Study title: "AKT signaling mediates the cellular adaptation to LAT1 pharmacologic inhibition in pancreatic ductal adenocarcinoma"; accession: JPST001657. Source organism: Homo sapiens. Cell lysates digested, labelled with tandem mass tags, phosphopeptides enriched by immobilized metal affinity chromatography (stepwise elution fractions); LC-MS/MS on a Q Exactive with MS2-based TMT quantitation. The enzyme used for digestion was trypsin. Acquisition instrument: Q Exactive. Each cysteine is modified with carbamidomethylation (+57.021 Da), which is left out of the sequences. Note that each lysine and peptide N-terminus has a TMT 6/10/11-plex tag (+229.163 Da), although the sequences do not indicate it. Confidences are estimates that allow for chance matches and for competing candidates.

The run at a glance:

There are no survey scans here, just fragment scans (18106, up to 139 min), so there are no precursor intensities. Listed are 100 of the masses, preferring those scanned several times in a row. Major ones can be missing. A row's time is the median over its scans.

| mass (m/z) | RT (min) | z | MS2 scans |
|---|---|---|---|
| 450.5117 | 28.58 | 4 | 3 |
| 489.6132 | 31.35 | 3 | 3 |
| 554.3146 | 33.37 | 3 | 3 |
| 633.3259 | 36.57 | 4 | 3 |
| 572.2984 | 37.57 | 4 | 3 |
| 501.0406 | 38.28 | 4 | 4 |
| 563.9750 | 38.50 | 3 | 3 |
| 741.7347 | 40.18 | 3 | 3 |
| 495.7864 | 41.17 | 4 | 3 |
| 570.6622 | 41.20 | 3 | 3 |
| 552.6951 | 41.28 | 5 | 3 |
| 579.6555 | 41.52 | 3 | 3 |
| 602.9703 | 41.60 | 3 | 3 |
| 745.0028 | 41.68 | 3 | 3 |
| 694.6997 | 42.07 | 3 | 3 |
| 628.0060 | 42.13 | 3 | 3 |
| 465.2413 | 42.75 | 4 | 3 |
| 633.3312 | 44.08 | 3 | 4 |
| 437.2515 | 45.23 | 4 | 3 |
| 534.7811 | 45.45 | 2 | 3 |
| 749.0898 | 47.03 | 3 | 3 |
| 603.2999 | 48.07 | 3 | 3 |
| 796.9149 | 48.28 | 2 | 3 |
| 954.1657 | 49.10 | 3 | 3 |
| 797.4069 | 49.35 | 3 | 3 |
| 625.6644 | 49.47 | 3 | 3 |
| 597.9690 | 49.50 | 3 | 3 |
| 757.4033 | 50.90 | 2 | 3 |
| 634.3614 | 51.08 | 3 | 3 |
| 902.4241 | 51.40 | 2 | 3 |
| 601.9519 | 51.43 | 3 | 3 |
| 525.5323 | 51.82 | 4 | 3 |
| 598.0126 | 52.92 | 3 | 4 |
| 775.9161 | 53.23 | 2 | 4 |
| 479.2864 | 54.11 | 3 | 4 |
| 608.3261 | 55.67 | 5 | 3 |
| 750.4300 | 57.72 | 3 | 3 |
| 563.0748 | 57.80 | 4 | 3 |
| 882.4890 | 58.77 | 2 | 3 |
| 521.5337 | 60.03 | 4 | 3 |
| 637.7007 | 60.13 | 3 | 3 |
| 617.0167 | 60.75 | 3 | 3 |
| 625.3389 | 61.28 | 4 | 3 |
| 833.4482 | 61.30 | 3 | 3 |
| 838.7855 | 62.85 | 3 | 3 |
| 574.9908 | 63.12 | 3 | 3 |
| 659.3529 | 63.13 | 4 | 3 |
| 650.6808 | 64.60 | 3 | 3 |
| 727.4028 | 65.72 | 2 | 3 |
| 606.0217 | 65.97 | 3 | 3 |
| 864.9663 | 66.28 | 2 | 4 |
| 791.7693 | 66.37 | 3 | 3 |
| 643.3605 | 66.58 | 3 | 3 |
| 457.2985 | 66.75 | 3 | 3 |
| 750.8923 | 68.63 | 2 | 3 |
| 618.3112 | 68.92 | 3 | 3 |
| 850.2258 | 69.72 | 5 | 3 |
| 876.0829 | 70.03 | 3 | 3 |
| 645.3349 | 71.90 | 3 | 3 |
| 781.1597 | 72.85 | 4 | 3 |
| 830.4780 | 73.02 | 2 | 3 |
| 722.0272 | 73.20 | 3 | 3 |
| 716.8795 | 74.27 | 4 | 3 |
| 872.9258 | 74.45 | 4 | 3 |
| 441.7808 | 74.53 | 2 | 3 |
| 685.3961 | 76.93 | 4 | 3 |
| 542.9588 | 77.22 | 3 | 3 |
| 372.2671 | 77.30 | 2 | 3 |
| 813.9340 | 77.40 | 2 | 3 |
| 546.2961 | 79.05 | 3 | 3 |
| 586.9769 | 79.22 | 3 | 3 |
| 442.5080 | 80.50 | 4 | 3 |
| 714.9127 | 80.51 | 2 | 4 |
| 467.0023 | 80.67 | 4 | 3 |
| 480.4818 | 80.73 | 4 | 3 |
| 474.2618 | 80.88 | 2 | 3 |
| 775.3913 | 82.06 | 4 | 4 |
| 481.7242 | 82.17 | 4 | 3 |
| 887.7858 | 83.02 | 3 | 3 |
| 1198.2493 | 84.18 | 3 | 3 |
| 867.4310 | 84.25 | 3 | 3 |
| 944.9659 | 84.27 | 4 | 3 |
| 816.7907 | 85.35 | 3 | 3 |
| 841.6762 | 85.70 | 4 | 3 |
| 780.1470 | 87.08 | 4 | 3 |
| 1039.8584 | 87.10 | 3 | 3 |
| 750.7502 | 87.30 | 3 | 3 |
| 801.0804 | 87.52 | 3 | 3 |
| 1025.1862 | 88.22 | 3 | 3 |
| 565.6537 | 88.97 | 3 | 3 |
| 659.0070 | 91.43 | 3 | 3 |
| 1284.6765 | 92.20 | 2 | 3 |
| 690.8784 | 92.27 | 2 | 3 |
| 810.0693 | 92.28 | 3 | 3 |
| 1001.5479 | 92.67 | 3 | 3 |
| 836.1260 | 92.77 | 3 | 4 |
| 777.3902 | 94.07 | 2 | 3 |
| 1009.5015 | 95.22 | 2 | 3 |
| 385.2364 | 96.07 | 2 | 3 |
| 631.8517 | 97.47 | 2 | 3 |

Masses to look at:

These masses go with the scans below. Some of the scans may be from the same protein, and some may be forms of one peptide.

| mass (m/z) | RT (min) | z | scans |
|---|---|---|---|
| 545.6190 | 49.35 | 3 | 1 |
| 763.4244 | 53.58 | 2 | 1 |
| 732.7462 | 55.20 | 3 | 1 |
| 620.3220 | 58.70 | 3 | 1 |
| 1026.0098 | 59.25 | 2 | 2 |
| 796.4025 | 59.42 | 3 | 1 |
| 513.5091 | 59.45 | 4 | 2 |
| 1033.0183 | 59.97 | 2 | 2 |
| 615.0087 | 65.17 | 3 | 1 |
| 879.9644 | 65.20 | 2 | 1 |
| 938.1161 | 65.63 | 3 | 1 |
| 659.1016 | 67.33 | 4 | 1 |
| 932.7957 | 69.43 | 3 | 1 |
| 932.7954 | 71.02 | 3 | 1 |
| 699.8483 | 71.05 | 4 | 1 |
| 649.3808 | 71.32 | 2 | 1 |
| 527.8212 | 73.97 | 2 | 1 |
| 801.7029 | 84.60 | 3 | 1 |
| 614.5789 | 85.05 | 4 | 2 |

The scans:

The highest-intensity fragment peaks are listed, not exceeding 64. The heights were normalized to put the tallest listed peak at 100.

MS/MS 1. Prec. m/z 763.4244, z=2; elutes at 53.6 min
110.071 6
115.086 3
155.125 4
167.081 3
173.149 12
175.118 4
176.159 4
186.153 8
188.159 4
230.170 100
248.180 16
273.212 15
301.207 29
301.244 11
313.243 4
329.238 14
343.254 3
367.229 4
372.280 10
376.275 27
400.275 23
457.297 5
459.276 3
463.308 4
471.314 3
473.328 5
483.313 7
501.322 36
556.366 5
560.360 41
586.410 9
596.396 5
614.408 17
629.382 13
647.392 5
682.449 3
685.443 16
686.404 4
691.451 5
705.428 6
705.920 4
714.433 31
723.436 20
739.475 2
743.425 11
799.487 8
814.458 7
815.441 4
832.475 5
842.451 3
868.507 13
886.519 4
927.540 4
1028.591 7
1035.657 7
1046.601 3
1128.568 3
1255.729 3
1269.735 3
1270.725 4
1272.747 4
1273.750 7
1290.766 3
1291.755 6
Peak labels: [(230.170, "tag ion"), (273.212, "a1"), (301.207, "b1"), (372.280, "a2"), (376.275, "y1"), (400.275, "b2"), (463.308, "y2"), (473.328, "a3"), (483.313, "b3-H2O"), (501.322, "b3"), (560.360, "y3"), (586.410, "a4"), (596.396, "b4-H2O"), (614.408, "b4"), (629.382, "y4-H3PO4"), (685.443, "b5"), (714.433, "precursor-H3PO4^2"), (743.425, "y5-H3PO4"), (799.487, "b6"), (814.458, "y6-H3PO4"), (868.507, "b7-H3PO4"), (927.540, "y7-H3PO4"), (1028.591, "y8-H3PO4")]
Peptide call: AVTIANS(ph)PSK - secure, 99%

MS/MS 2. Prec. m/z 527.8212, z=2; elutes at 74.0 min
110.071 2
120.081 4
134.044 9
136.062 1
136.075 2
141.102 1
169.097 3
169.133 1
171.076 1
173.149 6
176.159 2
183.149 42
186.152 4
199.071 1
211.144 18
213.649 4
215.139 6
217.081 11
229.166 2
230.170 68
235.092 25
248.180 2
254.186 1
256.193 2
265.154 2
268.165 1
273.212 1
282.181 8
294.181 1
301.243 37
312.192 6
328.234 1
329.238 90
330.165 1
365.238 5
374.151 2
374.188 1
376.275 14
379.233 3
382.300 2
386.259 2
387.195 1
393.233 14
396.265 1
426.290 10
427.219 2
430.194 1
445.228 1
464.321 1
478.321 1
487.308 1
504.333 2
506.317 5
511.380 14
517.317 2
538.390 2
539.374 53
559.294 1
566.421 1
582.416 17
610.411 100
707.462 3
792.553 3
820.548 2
Peak labels: [(134.044, "y1"), (141.102, "AP-CO internal"), (169.097, "AP internal"), (183.149, "PL-CO internal"), (211.144, "PL internal"), (215.139, "IT internal"), (217.081, "y2-H2O"), (230.170, "tag ion"), (235.092, "y2"), (282.181, "PLA internal"), (294.181, "PIT-H2O internal"), (301.243, "a1"), (312.192, "PIT internal"), (329.238, "b1"), (330.165, "y3-H2O"), (379.233, "PLAP internal"), (426.290, "b2"), (427.219, "y4-H2O"), (445.228, "y4"), (511.380, "a3"), (539.374, "b3"), (582.416, "a4"), (610.411, "b4"), (707.462, "b5"), (792.553, "a6"), (820.548, "b6")]
Peptide call: VPLAPITD - secure, 99%

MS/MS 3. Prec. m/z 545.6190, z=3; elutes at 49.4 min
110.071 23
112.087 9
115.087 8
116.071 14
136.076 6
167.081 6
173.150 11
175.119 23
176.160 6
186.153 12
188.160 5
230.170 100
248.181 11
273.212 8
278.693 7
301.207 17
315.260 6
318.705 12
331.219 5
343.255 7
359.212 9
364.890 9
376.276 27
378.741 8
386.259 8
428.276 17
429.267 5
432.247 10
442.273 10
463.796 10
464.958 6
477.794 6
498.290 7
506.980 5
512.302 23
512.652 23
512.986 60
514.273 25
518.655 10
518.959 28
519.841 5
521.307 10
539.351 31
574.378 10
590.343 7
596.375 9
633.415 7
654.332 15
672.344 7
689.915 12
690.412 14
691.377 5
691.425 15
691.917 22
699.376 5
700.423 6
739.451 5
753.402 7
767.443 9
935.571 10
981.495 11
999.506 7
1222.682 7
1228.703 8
Peak labels: [(112.087, "Imm-R-NH3"), (175.119, "y1"), (230.170, "tag ion"), (278.693, "b3^2"), (315.260, "a1"), (318.705, "b4-NH3^2"), (343.255, "b1"), (442.273, "b6^2"), (477.794, "b7^2"), (512.302, "b8-H3PO4^2"), (514.273, "y4"), (539.351, "b3-NH3"), (654.332, "y6-H3PO4"), (753.402, "y7-H3PO4"), (767.443, "b5-NH3"), (981.495, "y9-H3PO4")]
Peptide call: IGRPMVAS(ph)PNQR - secure, 99%

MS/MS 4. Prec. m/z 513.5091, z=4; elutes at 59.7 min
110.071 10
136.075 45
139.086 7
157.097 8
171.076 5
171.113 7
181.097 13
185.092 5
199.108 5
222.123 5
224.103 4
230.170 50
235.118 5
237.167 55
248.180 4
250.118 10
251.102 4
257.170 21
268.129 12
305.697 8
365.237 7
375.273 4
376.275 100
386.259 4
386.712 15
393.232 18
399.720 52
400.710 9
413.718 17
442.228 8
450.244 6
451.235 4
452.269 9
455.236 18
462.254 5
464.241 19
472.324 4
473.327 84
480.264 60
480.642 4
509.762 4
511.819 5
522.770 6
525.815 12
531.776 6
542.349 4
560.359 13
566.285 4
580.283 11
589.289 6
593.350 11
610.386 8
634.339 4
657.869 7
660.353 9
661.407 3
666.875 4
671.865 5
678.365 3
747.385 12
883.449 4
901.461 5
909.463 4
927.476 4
Peak labels: [(136.075, "Imm-Y"), (157.097, "SP-CO internal"), (171.113, "PT-CO internal"), (181.097, "PT-H2O internal"), (185.092, "SP internal"), (199.108, "PT internal"), (230.170, "tag ion"), (237.167, "y2^2"), (251.102, "YS internal"), (365.237, "a1"), (376.275, "y1"), (393.232, "b1"), (452.269, "a2"), (462.254, "b2-H2O"), (473.327, "y2"), (480.264, "b2"), (542.349, "y3-H2O"), (560.359, "y3"), (660.353, "b4-H2O"), (661.407, "y4"), (678.365, "b4"), (747.385, "b5-H3PO4")]
Peptide call: YSPTS(ph)PTYSPTSPK - favoured, 70%; else YSPTSPTYS(ph)PTSPK - outside chance, 15%; else YSPTSPT(ph)YSPTSPK - outside chance, 5%

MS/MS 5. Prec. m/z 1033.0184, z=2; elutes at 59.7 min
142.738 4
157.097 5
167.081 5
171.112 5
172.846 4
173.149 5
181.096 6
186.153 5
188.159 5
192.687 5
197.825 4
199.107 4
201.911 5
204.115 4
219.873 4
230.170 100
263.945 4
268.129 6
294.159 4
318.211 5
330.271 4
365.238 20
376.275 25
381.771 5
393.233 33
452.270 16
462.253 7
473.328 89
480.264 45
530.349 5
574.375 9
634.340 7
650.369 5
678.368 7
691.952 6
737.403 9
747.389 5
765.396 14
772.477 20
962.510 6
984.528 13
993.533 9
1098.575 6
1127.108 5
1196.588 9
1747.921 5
Peak labels: [(171.112, "PT-CO internal"), (181.096, "PT-H2O internal"), (199.107, "PT internal"), (230.170, "tag ion"), (365.238, "a1"), (376.275, "y1"), (393.233, "b1"), (452.270, "a2"), (462.253, "b2-H2O"), (473.328, "y2"), (480.264, "b2"), (574.375, "y3"), (650.369, "a4"), (678.368, "b4"), (737.403, "a5"), (747.389, "b5-H2O"), (765.396, "b5"), (772.477, "y5")]
Peptide call: YSPTSPTYS(ph)PTTPK - favoured, 80%; else YSPTSPT(ph)YSPTTPK - outside chance, 15%

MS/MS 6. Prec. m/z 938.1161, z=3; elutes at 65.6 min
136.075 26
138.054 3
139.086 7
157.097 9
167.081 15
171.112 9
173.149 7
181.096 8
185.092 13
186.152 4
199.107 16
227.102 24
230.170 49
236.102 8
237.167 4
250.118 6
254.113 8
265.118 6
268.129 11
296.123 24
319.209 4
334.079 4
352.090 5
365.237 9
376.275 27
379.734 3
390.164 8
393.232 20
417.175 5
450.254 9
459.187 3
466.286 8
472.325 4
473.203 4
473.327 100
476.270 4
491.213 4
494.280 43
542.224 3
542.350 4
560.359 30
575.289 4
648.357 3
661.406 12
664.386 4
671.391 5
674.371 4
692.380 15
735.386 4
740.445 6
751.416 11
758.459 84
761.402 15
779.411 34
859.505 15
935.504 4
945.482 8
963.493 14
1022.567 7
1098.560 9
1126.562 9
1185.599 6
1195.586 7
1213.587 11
Peak labels: [(136.075, "Imm-Y"), (157.097, "SP-CO internal"), (167.081, "SP-H2O internal"), (171.112, "TP-CO internal"), (181.096, "TP-H2O internal"), (185.092, "SP internal"), (199.107, "TP internal"), (227.102, "PE internal"), (230.170, "tag ion"), (237.167, "y2^2"), (265.118, "YT internal"), (334.079, "PSS(ph)-H2O internal"), (352.090, "PSS(ph) internal"), (365.237, "a1"), (376.275, "y1"), (379.734, "y5^2"), (390.164, "PEY internal"), (393.232, "b1"), (466.286, "a2"), (473.327, "y2"), (476.270, "b2-H2O"), (491.213, "PEYT internal"), (494.280, "b2"), (542.350, "y3-H2O"), (560.359, "y3"), (661.406, "y4"), (664.386, "a4"), (674.371, "b4-H2O"), (692.380, "b4"), (740.445, "y5-H2O"), (751.416, "a5"), (758.459, "y5"), (761.402, "b5-H2O"), (779.411, "b5"), (859.505, "y6"), (935.504, "a7"), (945.482, "b7-H2O"), (963.493, "b7"), (1022.567, "y7"), (1098.560, "a8"), (1126.562, "b8"), (1185.599, "a9"), (1195.586, "b9-H2O"), (1213.587, "b9")]
Peptide call: YTPTSPSYSPSS(ph)PEYTPTSPK - favoured, 75%; else YTPTSPSYSPS(ph)SPEYTPTSPK - outside chance, 15%; else YTPTSPSYS(ph)PSSPEYTPTSPK - outside chance, 10%

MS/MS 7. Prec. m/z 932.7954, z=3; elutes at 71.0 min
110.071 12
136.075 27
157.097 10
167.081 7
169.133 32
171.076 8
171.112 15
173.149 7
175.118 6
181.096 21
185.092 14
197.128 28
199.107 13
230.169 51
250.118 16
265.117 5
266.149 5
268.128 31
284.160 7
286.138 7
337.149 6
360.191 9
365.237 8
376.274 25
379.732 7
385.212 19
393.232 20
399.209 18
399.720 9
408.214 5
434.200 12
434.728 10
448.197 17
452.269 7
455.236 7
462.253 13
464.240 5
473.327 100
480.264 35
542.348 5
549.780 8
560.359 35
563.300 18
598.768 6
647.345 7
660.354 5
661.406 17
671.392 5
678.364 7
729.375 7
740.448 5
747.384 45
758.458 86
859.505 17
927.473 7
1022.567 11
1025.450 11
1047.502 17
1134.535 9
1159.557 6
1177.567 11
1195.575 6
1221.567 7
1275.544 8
Peak labels: [(136.075, "Imm-Y"), (157.097, "SP-CO internal"), (167.081, "SP-H2O internal"), (169.133, "PV-CO internal"), (171.112, "PT-CO internal"), (181.096, "PT-H2O internal"), (185.092, "SP internal"), (197.128, "PV internal"), (199.107, "PT internal"), (230.169, "tag ion"), (265.117, "TY internal"), (266.149, "SPV-H2O internal"), (268.128, "SPT-H2O internal"), (284.160, "SPV internal"), (286.138, "SPT internal"), (360.191, "PVY internal"), (365.237, "a1"), (376.274, "y1"), (379.732, "y5^2"), (393.232, "b1"), (452.269, "a2"), (462.253, "b2-H2O"), (473.327, "y2"), (480.264, "b2"), (542.348, "y3-H2O"), (560.359, "y3"), (660.354, "b4-H2O"), (661.406, "y4"), (678.364, "b4"), (740.448, "y5-H2O"), (747.384, "b5-H3PO4"), (758.458, "y5"), (859.505, "y6"), (1022.567, "y7"), (1025.450, "b7-H2O"), (1195.575, "b9-H3PO4"), (1275.544, "b9-H2O")]
Peptide call: YSPTS(ph)PTYSPTSPVYTPTSPK - probable, 95%

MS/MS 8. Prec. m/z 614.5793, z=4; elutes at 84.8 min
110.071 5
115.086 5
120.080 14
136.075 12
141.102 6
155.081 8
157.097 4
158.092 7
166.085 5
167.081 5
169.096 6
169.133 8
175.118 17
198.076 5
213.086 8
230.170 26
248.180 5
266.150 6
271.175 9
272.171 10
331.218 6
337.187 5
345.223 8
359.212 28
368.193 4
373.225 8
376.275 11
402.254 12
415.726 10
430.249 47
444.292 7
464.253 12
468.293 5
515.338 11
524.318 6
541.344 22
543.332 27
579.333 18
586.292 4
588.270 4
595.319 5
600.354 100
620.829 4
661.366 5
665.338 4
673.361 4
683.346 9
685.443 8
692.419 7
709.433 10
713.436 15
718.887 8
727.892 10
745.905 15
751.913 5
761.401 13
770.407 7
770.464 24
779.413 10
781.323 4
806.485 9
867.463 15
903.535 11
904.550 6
Peak labels: nothing assigned
Peptide call: unassigned

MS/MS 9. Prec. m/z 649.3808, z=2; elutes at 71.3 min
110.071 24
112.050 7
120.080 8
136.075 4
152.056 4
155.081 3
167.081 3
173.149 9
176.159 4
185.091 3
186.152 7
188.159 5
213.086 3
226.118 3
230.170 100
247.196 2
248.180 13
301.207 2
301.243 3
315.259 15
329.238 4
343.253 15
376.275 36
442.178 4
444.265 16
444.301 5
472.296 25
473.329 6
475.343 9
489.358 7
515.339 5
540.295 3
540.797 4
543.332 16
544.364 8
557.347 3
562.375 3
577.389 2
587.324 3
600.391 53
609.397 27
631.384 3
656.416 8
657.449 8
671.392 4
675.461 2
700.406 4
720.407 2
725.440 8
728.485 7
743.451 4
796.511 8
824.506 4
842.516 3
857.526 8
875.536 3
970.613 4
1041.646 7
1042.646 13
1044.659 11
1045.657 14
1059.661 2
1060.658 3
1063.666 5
Peak labels: [(230.170, "tag ion"), (315.259, "a1"), (343.253, "b1"), (376.275, "y1"), (444.301, "a2"), (472.296, "b2"), (475.343, "y2"), (515.339, "a3"), (543.332, "b3"), (544.364, "y3-H3PO4"), (600.391, "precursor-H3PO4^2"), (656.416, "b4"), (657.449, "y4-H3PO4"), (725.440, "b5-H3PO4"), (728.485, "y5-H3PO4"), (824.506, "b6-H3PO4"), (857.526, "y6-H3PO4")]
Peptide call: LEALS(ph)VK - secure, 99%

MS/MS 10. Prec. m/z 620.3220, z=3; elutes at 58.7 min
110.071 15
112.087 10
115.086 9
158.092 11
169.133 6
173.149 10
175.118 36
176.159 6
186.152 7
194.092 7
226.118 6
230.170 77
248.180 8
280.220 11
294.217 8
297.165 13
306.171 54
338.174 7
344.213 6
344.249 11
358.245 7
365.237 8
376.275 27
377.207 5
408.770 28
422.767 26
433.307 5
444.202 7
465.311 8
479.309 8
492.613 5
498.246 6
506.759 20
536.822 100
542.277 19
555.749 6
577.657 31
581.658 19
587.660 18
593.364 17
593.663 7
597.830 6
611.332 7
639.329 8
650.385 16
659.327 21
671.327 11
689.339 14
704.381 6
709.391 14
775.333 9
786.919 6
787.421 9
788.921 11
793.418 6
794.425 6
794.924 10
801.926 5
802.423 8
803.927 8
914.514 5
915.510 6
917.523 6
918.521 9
Peak labels: [(112.087, "Imm-R-NH3"), (158.092, "y1-NH3"), (175.118, "y1"), (230.170, "tag ion"), (294.217, "b1^2"), (358.245, "b2^2"), (422.767, "b3^2"), (479.309, "b4^2"), (536.822, "b5^2"), (587.660, "precursor-H3PO4^3"), (593.364, "b6^2"), (650.385, "b7^2"), (689.339, "y6-H3PO4")]
Peptide call: KQELDLNS(ph)SMR - favoured, 65%; else KQELDLNSS(ph)MR - outside chance, 35%

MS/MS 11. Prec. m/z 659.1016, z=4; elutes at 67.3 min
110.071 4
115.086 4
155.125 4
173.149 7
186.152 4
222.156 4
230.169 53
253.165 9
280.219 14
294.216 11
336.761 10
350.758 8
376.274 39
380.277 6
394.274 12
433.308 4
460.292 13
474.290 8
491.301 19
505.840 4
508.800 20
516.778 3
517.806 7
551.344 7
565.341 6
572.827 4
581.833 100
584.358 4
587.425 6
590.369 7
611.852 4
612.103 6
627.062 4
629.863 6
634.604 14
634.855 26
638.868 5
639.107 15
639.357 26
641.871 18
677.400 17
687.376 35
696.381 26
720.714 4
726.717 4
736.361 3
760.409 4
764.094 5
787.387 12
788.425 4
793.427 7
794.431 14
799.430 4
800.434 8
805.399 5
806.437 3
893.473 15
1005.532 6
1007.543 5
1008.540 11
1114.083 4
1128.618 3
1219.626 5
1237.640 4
Peak labels: [(230.169, "tag ion"), (294.216, "b1^2"), (350.758, "b2^2"), (376.274, "y1"), (394.274, "b3^2"), (474.290, "b4^2"), (491.301, "y2"), (508.800, "b5-H3PO4^2"), (516.778, "y7-NH3^2"), (565.341, "b6-H3PO4^2"), (572.827, "y8-H2O^2"), (581.833, "y8^2"), (587.425, "b1"), (590.369, "y3"), (629.863, "b7-H3PO4^2"), (634.604, "precursor-H3PO4^4"), (634.855, "precursor-H3PO4^4 isotope"), (677.400, "y4"), (687.376, "b8-H3PO4^2"), (736.361, "b8^2"), (760.409, "y11^2"), (788.425, "y5-H2O"), (806.437, "y5"), (893.473, "y6")]
Peptide call: KLSCS(ph)LEDLRSESVDK - secure, 98%

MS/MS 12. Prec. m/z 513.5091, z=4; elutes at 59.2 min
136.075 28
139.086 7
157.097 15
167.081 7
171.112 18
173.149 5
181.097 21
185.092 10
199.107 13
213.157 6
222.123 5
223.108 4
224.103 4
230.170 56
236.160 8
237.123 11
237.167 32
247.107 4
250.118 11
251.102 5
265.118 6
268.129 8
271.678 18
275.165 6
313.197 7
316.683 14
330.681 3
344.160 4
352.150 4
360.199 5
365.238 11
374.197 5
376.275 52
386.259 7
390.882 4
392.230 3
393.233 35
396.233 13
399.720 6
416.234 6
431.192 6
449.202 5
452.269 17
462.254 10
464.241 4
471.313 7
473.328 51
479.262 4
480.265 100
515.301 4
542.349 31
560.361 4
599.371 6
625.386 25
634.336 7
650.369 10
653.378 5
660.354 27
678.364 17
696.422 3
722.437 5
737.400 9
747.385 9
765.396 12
Peak labels: [(136.075, "Imm-Y"), (157.097, "SP-CO internal"), (167.081, "SP-H2O internal"), (171.112, "PT-CO internal"), (181.097, "PT-H2O internal"), (185.092, "SP internal"), (199.107, "PT internal"), (223.108, "YS-CO internal"), (230.170, "tag ion"), (237.123, "TY-CO internal"), (237.167, "y2^2"), (247.107, "TY-H2O internal"), (251.102, "YS internal"), (265.118, "TY internal"), (271.678, "y3-H3PO4^2"), (352.150, "TYS internal"), (365.238, "a1"), (376.275, "y1"), (393.233, "b1"), (449.202, "SPTY internal"), (452.269, "a2"), (462.254, "b2-H2O"), (473.328, "y2"), (480.265, "b2"), (542.349, "y3-H3PO4"), (650.369, "a4"), (660.354, "b4-H2O"), (678.364, "b4"), (737.400, "a5"), (747.385, "b5-H2O"), (765.396, "b5")]
Peptide call: YSPTSPTYSPTS(ph)PK - uncertain, 55%; else YSPTSPTYS(ph)PTSPK - outside chance, 25%; else YSPTS(ph)PTYSPTSPK - outside chance, 5%; else YSPTSPT(ph)YSPTSPK - outside chance, 5%

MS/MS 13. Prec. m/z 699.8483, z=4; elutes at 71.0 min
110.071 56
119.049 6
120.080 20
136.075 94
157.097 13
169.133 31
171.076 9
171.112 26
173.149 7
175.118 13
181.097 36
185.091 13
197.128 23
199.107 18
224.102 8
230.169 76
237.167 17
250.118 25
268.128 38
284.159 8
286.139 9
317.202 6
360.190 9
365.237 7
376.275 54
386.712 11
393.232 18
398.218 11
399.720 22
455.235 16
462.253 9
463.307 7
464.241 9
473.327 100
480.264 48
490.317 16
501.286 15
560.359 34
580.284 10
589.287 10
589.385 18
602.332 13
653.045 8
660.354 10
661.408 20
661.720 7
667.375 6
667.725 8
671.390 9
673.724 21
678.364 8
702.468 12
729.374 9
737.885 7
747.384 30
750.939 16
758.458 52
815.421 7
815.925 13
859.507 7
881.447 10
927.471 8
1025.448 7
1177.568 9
The same neutral mass as scan 7, in a different charge state and at about the same time. Shared peaks include that scan's b2, b4, y1, y2, y3, y4, y5 and y6.
Peak labels: [(136.075, "Imm-Y"), (157.097, "SP-CO internal"), (169.133, "PV-CO internal"), (171.112, "PT-CO internal"), (181.097, "PT-H2O internal"), (185.091, "SP internal"), (197.128, "PV internal"), (199.107, "PT internal"), (230.169, "tag ion"), (237.167, "y2^2"), (268.128, "SPT-H2O internal"), (284.159, "SPV internal"), (286.139, "SPT internal"), (360.190, "PVY internal"), (365.237, "a1"), (376.275, "y1"), (393.232, "b1"), (462.253, "b2-H2O"), (473.327, "y2"), (480.264, "b2"), (560.359, "y3"), (660.354, "b4-H2O"), (661.408, "y4"), (678.364, "b4"), (747.384, "b5-H3PO4"), (758.458, "y5"), (859.507, "y6"), (1025.448, "b7-H2O")]
Peptide call: YSPTS(ph)PTYSPTSPVYTPTSPK - probable, 90%

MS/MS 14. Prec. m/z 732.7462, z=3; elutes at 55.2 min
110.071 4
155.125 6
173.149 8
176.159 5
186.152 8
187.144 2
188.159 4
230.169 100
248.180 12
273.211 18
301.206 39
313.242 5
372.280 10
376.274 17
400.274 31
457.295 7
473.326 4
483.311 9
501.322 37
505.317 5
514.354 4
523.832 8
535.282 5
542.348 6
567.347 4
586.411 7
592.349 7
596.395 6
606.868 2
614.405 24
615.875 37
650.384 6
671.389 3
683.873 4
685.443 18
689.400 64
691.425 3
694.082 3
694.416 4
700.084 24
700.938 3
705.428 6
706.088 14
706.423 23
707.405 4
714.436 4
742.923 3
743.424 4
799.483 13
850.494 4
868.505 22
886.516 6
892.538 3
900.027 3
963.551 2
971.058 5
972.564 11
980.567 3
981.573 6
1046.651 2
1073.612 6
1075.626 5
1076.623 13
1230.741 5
Compared with scan 1, this peptide measures about 670.38 Da heavier. Shared peaks include that scan's b1, b2, b3, b4, b5, b6 and y1. Moved by the same mass: that scan's y3 to 1230.741 (y7 here).
Peak labels: [(230.169, "tag ion"), (273.211, "a1"), (301.206, "b1"), (372.280, "a2"), (376.274, "y1"), (400.274, "b2"), (473.326, "a3"), (483.311, "b3-H2O"), (501.322, "b3"), (505.317, "y2"), (523.832, "y5^2"), (542.348, "PSK internal"), (567.347, "y6^2"), (586.411, "a4"), (592.349, "y3"), (596.395, "b4-H2O"), (606.868, "y7-H2O^2"), (614.405, "b4"), (615.875, "y7^2"), (650.384, "y8-H3PO4^2"), (671.389, "y4-H2O"), (685.443, "b5"), (689.400, "y4"), (700.084, "precursor-H3PO4^3"), (705.428, "b10-H3PO4^2"), (707.405, "y9-H3PO4^2"), (742.923, "y10-H3PO4^2"), (743.424, "y10-H3PO4^2 isotope"), (799.483, "b6"), (868.505, "b7-H3PO4"), (1046.651, "y5"), (1230.741, "y7")]
Peptide call: AVTIANS(ph)PSKPSEK - secure, 99%

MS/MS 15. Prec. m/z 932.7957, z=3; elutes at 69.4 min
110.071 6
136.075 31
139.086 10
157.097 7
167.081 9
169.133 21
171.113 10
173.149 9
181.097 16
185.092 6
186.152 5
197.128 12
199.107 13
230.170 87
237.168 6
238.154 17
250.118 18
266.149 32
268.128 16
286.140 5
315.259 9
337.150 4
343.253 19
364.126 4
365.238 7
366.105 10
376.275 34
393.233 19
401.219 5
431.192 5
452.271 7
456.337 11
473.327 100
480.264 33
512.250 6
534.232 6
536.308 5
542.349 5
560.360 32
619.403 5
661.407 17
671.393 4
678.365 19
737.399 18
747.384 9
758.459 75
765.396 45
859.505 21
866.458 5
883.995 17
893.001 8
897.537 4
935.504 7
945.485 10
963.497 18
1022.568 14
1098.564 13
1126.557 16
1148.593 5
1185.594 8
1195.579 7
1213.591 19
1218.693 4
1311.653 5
Same precursor as scan 7, but 2 min earlier. A modification may sit on another residue here, which would move the fragments between the two sites. The peaks in common include that scan's b4, y1, y2, y3, y4, y5, y6 and y7.
Peak labels: [(136.075, "Imm-Y"), (157.097, "SP-CO internal"), (167.081, "SP-H2O internal"), (169.133, "PV-CO internal"), (171.113, "PT-CO internal"), (181.097, "PT-H2O internal"), (185.092, "SP internal"), (197.128, "PV internal"), (199.107, "PT internal"), (230.170, "tag ion"), (237.168, "y2^2"), (268.128, "SPT-H2O internal"), (286.140, "SPT internal"), (364.126, "S(ph)PV internal"), (365.238, "a1"), (366.105, "PTS(ph) internal"), (376.275, "y1"), (393.233, "b1"), (452.271, "a2"), (473.327, "y2"), (480.264, "b2"), (542.349, "y3-H2O"), (560.360, "y3"), (661.407, "y4"), (678.365, "b4"), (737.399, "a5"), (747.384, "b5-H2O"), (758.459, "y5"), (765.396, "b5"), (859.505, "y6"), (935.504, "a7"), (945.485, "b7-H2O"), (963.497, "b7"), (1022.568, "y7"), (1098.564, "a8"), (1126.557, "b8"), (1185.594, "a9"), (1195.579, "b9-H2O"), (1213.591, "b9"), (1218.693, "y9")]
Peptide call: YSPTSPTYSPTS(ph)PVYTPTSPK - probable, 85%; else YSPTSPTYSPT(ph)SPVYTPTSPK - outside chance, 10%

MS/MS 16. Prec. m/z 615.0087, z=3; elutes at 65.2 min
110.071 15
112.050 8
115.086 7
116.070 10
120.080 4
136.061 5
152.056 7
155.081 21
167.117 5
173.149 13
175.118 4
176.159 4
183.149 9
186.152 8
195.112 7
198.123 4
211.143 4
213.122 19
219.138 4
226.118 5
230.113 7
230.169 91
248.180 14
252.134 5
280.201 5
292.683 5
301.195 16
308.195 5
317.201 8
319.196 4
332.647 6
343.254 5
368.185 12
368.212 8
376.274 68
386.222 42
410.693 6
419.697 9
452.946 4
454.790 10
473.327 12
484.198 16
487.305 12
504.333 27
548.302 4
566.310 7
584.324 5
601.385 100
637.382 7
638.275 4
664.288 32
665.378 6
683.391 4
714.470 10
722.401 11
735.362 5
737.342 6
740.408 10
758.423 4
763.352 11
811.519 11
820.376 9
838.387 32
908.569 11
Peak labels: [(155.081, "GP internal"), (167.117, "PP-CO internal"), (183.149, "PL-CO internal"), (195.112, "PP internal"), (198.123, "PQ-CO internal"), (211.143, "PL internal"), (226.118, "PQ internal"), (230.169, "tag ion"), (252.134, "GPP internal"), (292.683, "y3-NH3^2"), (301.195, "y3^2"), (308.195, "PPL internal"), (317.201, "b1"), (376.274, "y1"), (386.222, "b2-H3PO4"), (454.790, "y6^2"), (484.198, "b2"), (487.305, "y2-NH3"), (504.333, "y2"), (584.324, "b4-H3PO4"), (601.385, "y3"), (664.288, "b4-H2O"), (683.391, "b5-H3PO4"), (714.470, "y4"), (740.408, "b6-H3PO4"), (763.352, "b5-H2O"), (811.519, "y5"), (820.376, "b6-H2O"), (838.387, "b6"), (908.569, "y6")]
Peptide call: SS(ph)PTVGPPPLPQK - secure, 98%

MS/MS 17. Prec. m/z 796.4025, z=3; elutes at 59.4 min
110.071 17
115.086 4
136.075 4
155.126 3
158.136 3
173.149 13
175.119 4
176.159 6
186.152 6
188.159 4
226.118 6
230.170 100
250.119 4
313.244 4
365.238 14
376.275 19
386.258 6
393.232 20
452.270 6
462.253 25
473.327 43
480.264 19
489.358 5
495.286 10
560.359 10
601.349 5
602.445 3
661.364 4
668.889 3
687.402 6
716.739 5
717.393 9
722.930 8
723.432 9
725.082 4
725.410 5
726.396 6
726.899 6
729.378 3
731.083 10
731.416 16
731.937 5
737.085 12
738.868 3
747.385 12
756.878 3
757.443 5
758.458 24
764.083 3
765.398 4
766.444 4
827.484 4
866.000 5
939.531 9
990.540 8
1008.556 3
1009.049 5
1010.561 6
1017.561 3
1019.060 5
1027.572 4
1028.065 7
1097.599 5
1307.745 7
Peak labels: [(136.075, "Imm-Y"), (230.170, "tag ion"), (365.238, "a1"), (376.275, "y1"), (393.232, "b1"), (452.270, "a2"), (462.253, "b2-H2O"), (473.327, "y2"), (480.264, "b2"), (560.359, "y3"), (601.349, "b7-H3PO4^2"), (722.930, "y9-H3PO4^2"), (723.432, "y9-H3PO4^2 isotope"), (747.385, "b5-H3PO4"), (758.458, "y5"), (766.444, "y10-H3PO4^2"), (827.484, "y6-H3PO4"), (990.540, "y7-H3PO4")]
Peptide call: YSPT(ph)SPKYS(ph)PTSPK - uncertain, 60%; else YSPTS(ph)PKYS(ph)PTSPK - outside chance, 25%; else YS(ph)PTSPKYS(ph)PTSPK - outside chance, 5%

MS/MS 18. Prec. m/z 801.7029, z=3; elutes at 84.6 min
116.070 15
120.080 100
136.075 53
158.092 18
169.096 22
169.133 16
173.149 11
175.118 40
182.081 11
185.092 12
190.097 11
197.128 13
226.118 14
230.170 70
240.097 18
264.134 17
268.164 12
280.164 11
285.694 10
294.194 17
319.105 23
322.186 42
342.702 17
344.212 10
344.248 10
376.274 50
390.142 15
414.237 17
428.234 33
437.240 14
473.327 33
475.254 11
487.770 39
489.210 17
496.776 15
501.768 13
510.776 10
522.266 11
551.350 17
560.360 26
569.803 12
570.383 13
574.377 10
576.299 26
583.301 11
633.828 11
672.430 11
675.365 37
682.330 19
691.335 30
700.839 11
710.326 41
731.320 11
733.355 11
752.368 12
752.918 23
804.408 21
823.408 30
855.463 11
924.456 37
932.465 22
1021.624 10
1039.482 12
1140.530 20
Peak labels: [(120.080, "Imm-F"), (136.075, "Imm-Y"), (158.092, "y1-NH3"), (175.118, "y1"), (226.118, "y3^2"), (230.170, "tag ion"), (322.186, "y2"), (342.702, "b4-H3PO4^2"), (428.234, "b6-H3PO4^2"), (501.768, "b7-H3PO4^2"), (522.266, "y4"), (583.301, "b8-H3PO4^2"), (633.828, "b9-H3PO4^2"), (691.335, "b10-H3PO4^2"), (710.326, "y6"), (731.320, "b10-H2O^2"), (823.408, "y7"), (855.463, "b6-H3PO4"), (924.456, "y8"), (1039.482, "y9"), (1140.530, "y10")]
Peptide call: RTQS(ph)GNFYTDTLGMAEFR - probable, 85%; else RT(ph)QSGNFYTDTLGMAEFR - outside chance, 15%

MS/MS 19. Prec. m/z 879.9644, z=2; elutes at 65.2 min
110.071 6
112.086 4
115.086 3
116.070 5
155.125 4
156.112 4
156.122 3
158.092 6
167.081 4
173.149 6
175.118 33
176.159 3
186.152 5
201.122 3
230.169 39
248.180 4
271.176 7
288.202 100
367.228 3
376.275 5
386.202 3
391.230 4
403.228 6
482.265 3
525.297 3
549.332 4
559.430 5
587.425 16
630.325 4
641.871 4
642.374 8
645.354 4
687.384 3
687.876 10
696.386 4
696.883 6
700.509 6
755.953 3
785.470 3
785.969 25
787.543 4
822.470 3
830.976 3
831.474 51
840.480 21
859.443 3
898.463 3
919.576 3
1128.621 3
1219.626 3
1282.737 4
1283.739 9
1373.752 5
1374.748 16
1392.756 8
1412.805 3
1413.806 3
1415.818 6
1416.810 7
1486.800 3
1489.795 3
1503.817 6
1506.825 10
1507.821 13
Peak labels: [(112.086, "Imm-R-NH3"), (158.092, "y1-NH3"), (175.118, "y1"), (230.169, "tag ion"), (271.176, "y2-NH3"), (288.202, "y2"), (386.202, "y3-NH3"), (403.228, "y3"), (559.430, "a1"), (587.425, "b1"), (645.354, "y5"), (700.509, "b2"), (787.543, "b3"), (830.976, "precursor-H3PO4^2"), (1373.752, "b8-H3PO4")]
Peptide call: KLSCS(ph)LEDLR - probable, 95%

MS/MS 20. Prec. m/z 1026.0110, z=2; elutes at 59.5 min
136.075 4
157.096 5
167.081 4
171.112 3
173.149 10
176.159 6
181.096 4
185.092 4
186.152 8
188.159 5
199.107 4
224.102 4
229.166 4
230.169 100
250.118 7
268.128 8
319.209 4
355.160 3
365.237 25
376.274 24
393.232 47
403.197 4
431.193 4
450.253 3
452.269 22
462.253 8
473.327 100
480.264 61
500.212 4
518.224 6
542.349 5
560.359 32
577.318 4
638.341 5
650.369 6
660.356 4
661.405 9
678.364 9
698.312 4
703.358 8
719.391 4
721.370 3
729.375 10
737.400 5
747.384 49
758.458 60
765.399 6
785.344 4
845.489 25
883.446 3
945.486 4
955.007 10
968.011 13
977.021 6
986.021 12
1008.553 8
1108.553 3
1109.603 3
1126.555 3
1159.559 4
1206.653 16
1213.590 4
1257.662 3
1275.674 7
Peak labels: [(136.075, "Imm-Y"), (157.096, "SP-CO internal"), (167.081, "SP-H2O internal"), (171.112, "PT-CO internal"), (181.096, "PT-H2O internal"), (185.092, "SP internal"), (199.107, "PT internal"), (230.169, "tag ion"), (365.237, "a1"), (376.274, "y1"), (393.232, "b1"), (452.269, "a2"), (462.253, "b2-H2O"), (473.327, "y2"), (480.264, "b2"), (542.349, "y3-H2O"), (560.359, "y3"), (577.318, "b3"), (638.341, "y10-H3PO4^2"), (650.369, "a4"), (660.356, "b4-H2O"), (661.405, "y4"), (678.364, "b4"), (747.384, "b5-H3PO4"), (758.458, "y5"), (845.489, "y6"), (945.486, "b7-H3PO4"), (977.021, "precursor-H3PO4^2"), (1008.553, "y7"), (1108.553, "b8-H3PO4"), (1109.603, "y8"), (1206.653, "y9"), (1275.674, "y10-H3PO4")]
Peptide call: YSPTS(ph)PTYSPTSPK - secure, 99%

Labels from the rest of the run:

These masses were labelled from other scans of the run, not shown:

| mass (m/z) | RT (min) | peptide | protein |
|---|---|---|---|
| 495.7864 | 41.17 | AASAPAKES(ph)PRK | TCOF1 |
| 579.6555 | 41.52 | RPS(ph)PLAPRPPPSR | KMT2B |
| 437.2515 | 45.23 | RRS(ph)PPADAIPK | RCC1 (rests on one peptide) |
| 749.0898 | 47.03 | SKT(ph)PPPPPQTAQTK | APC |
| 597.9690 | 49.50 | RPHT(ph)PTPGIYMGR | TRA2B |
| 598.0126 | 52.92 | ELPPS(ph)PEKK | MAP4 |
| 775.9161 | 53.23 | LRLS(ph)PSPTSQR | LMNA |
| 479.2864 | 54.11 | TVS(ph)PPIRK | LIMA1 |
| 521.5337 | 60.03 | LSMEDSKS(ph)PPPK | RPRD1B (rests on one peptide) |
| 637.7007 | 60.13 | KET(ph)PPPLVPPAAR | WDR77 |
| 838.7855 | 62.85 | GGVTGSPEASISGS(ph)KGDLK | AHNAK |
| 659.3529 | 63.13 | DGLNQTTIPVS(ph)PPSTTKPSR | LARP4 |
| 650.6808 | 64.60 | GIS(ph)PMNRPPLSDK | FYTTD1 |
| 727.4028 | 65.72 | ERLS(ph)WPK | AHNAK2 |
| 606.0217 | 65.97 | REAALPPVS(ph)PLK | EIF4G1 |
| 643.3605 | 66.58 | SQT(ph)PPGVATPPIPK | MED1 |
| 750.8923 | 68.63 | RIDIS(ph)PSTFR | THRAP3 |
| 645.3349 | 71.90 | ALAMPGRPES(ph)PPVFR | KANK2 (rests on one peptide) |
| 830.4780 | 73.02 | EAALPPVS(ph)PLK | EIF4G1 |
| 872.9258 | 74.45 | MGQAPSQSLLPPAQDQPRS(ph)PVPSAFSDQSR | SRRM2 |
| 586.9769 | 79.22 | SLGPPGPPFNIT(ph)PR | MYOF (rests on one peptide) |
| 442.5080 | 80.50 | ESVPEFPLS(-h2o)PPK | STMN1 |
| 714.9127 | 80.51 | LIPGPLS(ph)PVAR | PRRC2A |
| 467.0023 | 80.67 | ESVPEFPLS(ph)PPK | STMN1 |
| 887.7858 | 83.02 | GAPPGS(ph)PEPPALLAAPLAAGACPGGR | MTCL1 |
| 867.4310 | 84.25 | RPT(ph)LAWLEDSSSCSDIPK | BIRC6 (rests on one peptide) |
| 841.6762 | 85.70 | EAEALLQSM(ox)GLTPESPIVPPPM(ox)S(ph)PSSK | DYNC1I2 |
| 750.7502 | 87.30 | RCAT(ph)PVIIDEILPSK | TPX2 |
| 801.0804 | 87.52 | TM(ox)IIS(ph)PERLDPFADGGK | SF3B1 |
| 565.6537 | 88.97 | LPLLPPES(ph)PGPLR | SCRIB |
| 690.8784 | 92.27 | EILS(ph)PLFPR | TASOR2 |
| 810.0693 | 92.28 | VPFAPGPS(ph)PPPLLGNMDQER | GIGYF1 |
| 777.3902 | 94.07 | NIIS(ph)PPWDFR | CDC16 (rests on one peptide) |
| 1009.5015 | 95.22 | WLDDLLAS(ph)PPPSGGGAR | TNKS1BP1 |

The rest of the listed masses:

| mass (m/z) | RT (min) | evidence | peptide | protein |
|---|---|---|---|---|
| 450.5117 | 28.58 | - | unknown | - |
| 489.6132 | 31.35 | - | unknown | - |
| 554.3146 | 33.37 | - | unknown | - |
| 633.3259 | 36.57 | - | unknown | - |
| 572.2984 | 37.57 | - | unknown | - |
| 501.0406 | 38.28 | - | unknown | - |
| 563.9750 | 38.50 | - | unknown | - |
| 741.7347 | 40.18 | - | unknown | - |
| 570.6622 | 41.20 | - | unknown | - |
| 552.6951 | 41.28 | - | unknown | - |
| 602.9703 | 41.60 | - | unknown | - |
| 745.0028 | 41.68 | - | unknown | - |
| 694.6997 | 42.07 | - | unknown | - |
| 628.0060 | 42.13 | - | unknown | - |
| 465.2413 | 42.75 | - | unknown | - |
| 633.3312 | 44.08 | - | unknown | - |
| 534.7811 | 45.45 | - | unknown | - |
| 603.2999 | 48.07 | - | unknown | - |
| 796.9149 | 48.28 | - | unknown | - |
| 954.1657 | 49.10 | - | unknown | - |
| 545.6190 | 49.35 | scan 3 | IGRPMVAS(ph)PNQR | ANKHD1 |
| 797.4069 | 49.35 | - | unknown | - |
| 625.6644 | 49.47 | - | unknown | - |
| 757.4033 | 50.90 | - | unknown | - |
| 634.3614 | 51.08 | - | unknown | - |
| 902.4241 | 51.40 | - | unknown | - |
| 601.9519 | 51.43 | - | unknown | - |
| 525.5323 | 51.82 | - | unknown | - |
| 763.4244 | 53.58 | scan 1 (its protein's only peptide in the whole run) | AVTIANS(ph)PSK | SRFBP1 (rests on one peptide) |
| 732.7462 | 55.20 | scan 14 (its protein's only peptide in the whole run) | AVTIANS(ph)PSKPSEK | SRFBP1 (rests on one peptide) |
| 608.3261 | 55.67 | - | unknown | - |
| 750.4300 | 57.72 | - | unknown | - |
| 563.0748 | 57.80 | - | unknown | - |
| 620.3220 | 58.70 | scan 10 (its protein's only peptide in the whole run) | KQELDLNS(ph)SMR (site uncertain) | PALS1 (rests on one peptide) |
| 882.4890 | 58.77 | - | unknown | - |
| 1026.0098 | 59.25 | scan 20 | YSPTS(ph)PTYSPTSPK | POLR2A |
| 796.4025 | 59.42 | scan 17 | YSPT(ph)SPKYS(ph)PTSPK (site uncertain) | POLR2A |
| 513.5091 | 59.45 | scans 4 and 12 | YSPTS(ph)PTYSPTSPK (site uncertain) | POLR2A |
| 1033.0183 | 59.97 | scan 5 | YSPTSPTYS(ph)PTTPK (site uncertain) | POLR2A |
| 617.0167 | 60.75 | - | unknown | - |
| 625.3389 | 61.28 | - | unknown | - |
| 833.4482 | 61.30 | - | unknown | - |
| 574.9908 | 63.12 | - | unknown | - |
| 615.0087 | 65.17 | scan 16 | SS(ph)PTVGPPPLPQK | PPFIBP2 |
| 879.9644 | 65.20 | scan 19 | KLSCS(ph)LEDLR | PPFIBP2 |
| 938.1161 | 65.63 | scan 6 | YTPTSPSYSPSS(ph)PEYTPTSPK (site uncertain) | POLR2A |
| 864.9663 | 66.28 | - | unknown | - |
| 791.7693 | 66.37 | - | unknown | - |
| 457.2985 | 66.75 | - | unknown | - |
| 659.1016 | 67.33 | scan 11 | KLSCS(ph)LEDLRSESVDK | PPFIBP2 |
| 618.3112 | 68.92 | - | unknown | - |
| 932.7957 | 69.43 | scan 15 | YSPTSPTYSPTS(ph)PVYTPTSPK (site uncertain) | POLR2A |
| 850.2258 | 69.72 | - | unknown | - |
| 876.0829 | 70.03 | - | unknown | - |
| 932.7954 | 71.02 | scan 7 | YSPTS(ph)PTYSPTSPVYTPTSPK | POLR2A |
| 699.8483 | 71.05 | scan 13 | YSPTS(ph)PTYSPTSPVYTPTSPK | POLR2A |
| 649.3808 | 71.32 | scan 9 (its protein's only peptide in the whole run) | LEALS(ph)VK | RANBP1 (or a close relative) (rests on one peptide) |
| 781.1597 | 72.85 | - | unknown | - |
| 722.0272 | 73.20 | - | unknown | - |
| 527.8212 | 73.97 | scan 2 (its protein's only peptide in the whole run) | VPLAPITD | RRM2 (rests on one peptide) |
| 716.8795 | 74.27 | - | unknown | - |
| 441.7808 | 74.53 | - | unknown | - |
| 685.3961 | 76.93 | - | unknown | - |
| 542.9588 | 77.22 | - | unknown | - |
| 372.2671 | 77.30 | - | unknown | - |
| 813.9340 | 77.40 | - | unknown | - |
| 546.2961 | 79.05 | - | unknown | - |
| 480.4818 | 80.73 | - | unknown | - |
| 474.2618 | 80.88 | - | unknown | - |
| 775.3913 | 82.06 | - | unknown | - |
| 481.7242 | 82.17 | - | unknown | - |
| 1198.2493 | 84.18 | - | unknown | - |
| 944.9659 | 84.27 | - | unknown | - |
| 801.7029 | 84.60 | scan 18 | RTQS(ph)GNFYTDTLGMAEFR (site uncertain) | PPFIBP2 |
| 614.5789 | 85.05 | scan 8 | unknown | - |
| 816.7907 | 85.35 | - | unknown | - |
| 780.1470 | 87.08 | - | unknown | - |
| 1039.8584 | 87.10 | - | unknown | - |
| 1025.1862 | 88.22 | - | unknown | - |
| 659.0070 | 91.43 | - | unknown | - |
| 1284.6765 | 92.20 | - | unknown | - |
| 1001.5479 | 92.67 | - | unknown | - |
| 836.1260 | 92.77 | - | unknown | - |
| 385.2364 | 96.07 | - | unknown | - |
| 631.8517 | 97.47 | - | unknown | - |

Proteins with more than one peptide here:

- Scans 1 and 14: 2 peptides of Serum response factor-binding protein 1 (SRFBP1, Q8NEF9). These scans cover residues 197-210 of its 429 residues.
- Scans 4, 5, 6, 7, 12, 13, 15, 17 and 20: 5 peptides of DNA-directed RNA polymerase II subunit RPB1 (POLR2A, P24928). These scans cover residues 1839-1922 of its 1970 residues.
- Scans 11, 16, 18 and 19: 4 peptides of Liprin-beta-2 (PPFIBP2, Q8ND30). These scans cover residues 362-374, 383-398 and 509-526 of its 876 residues.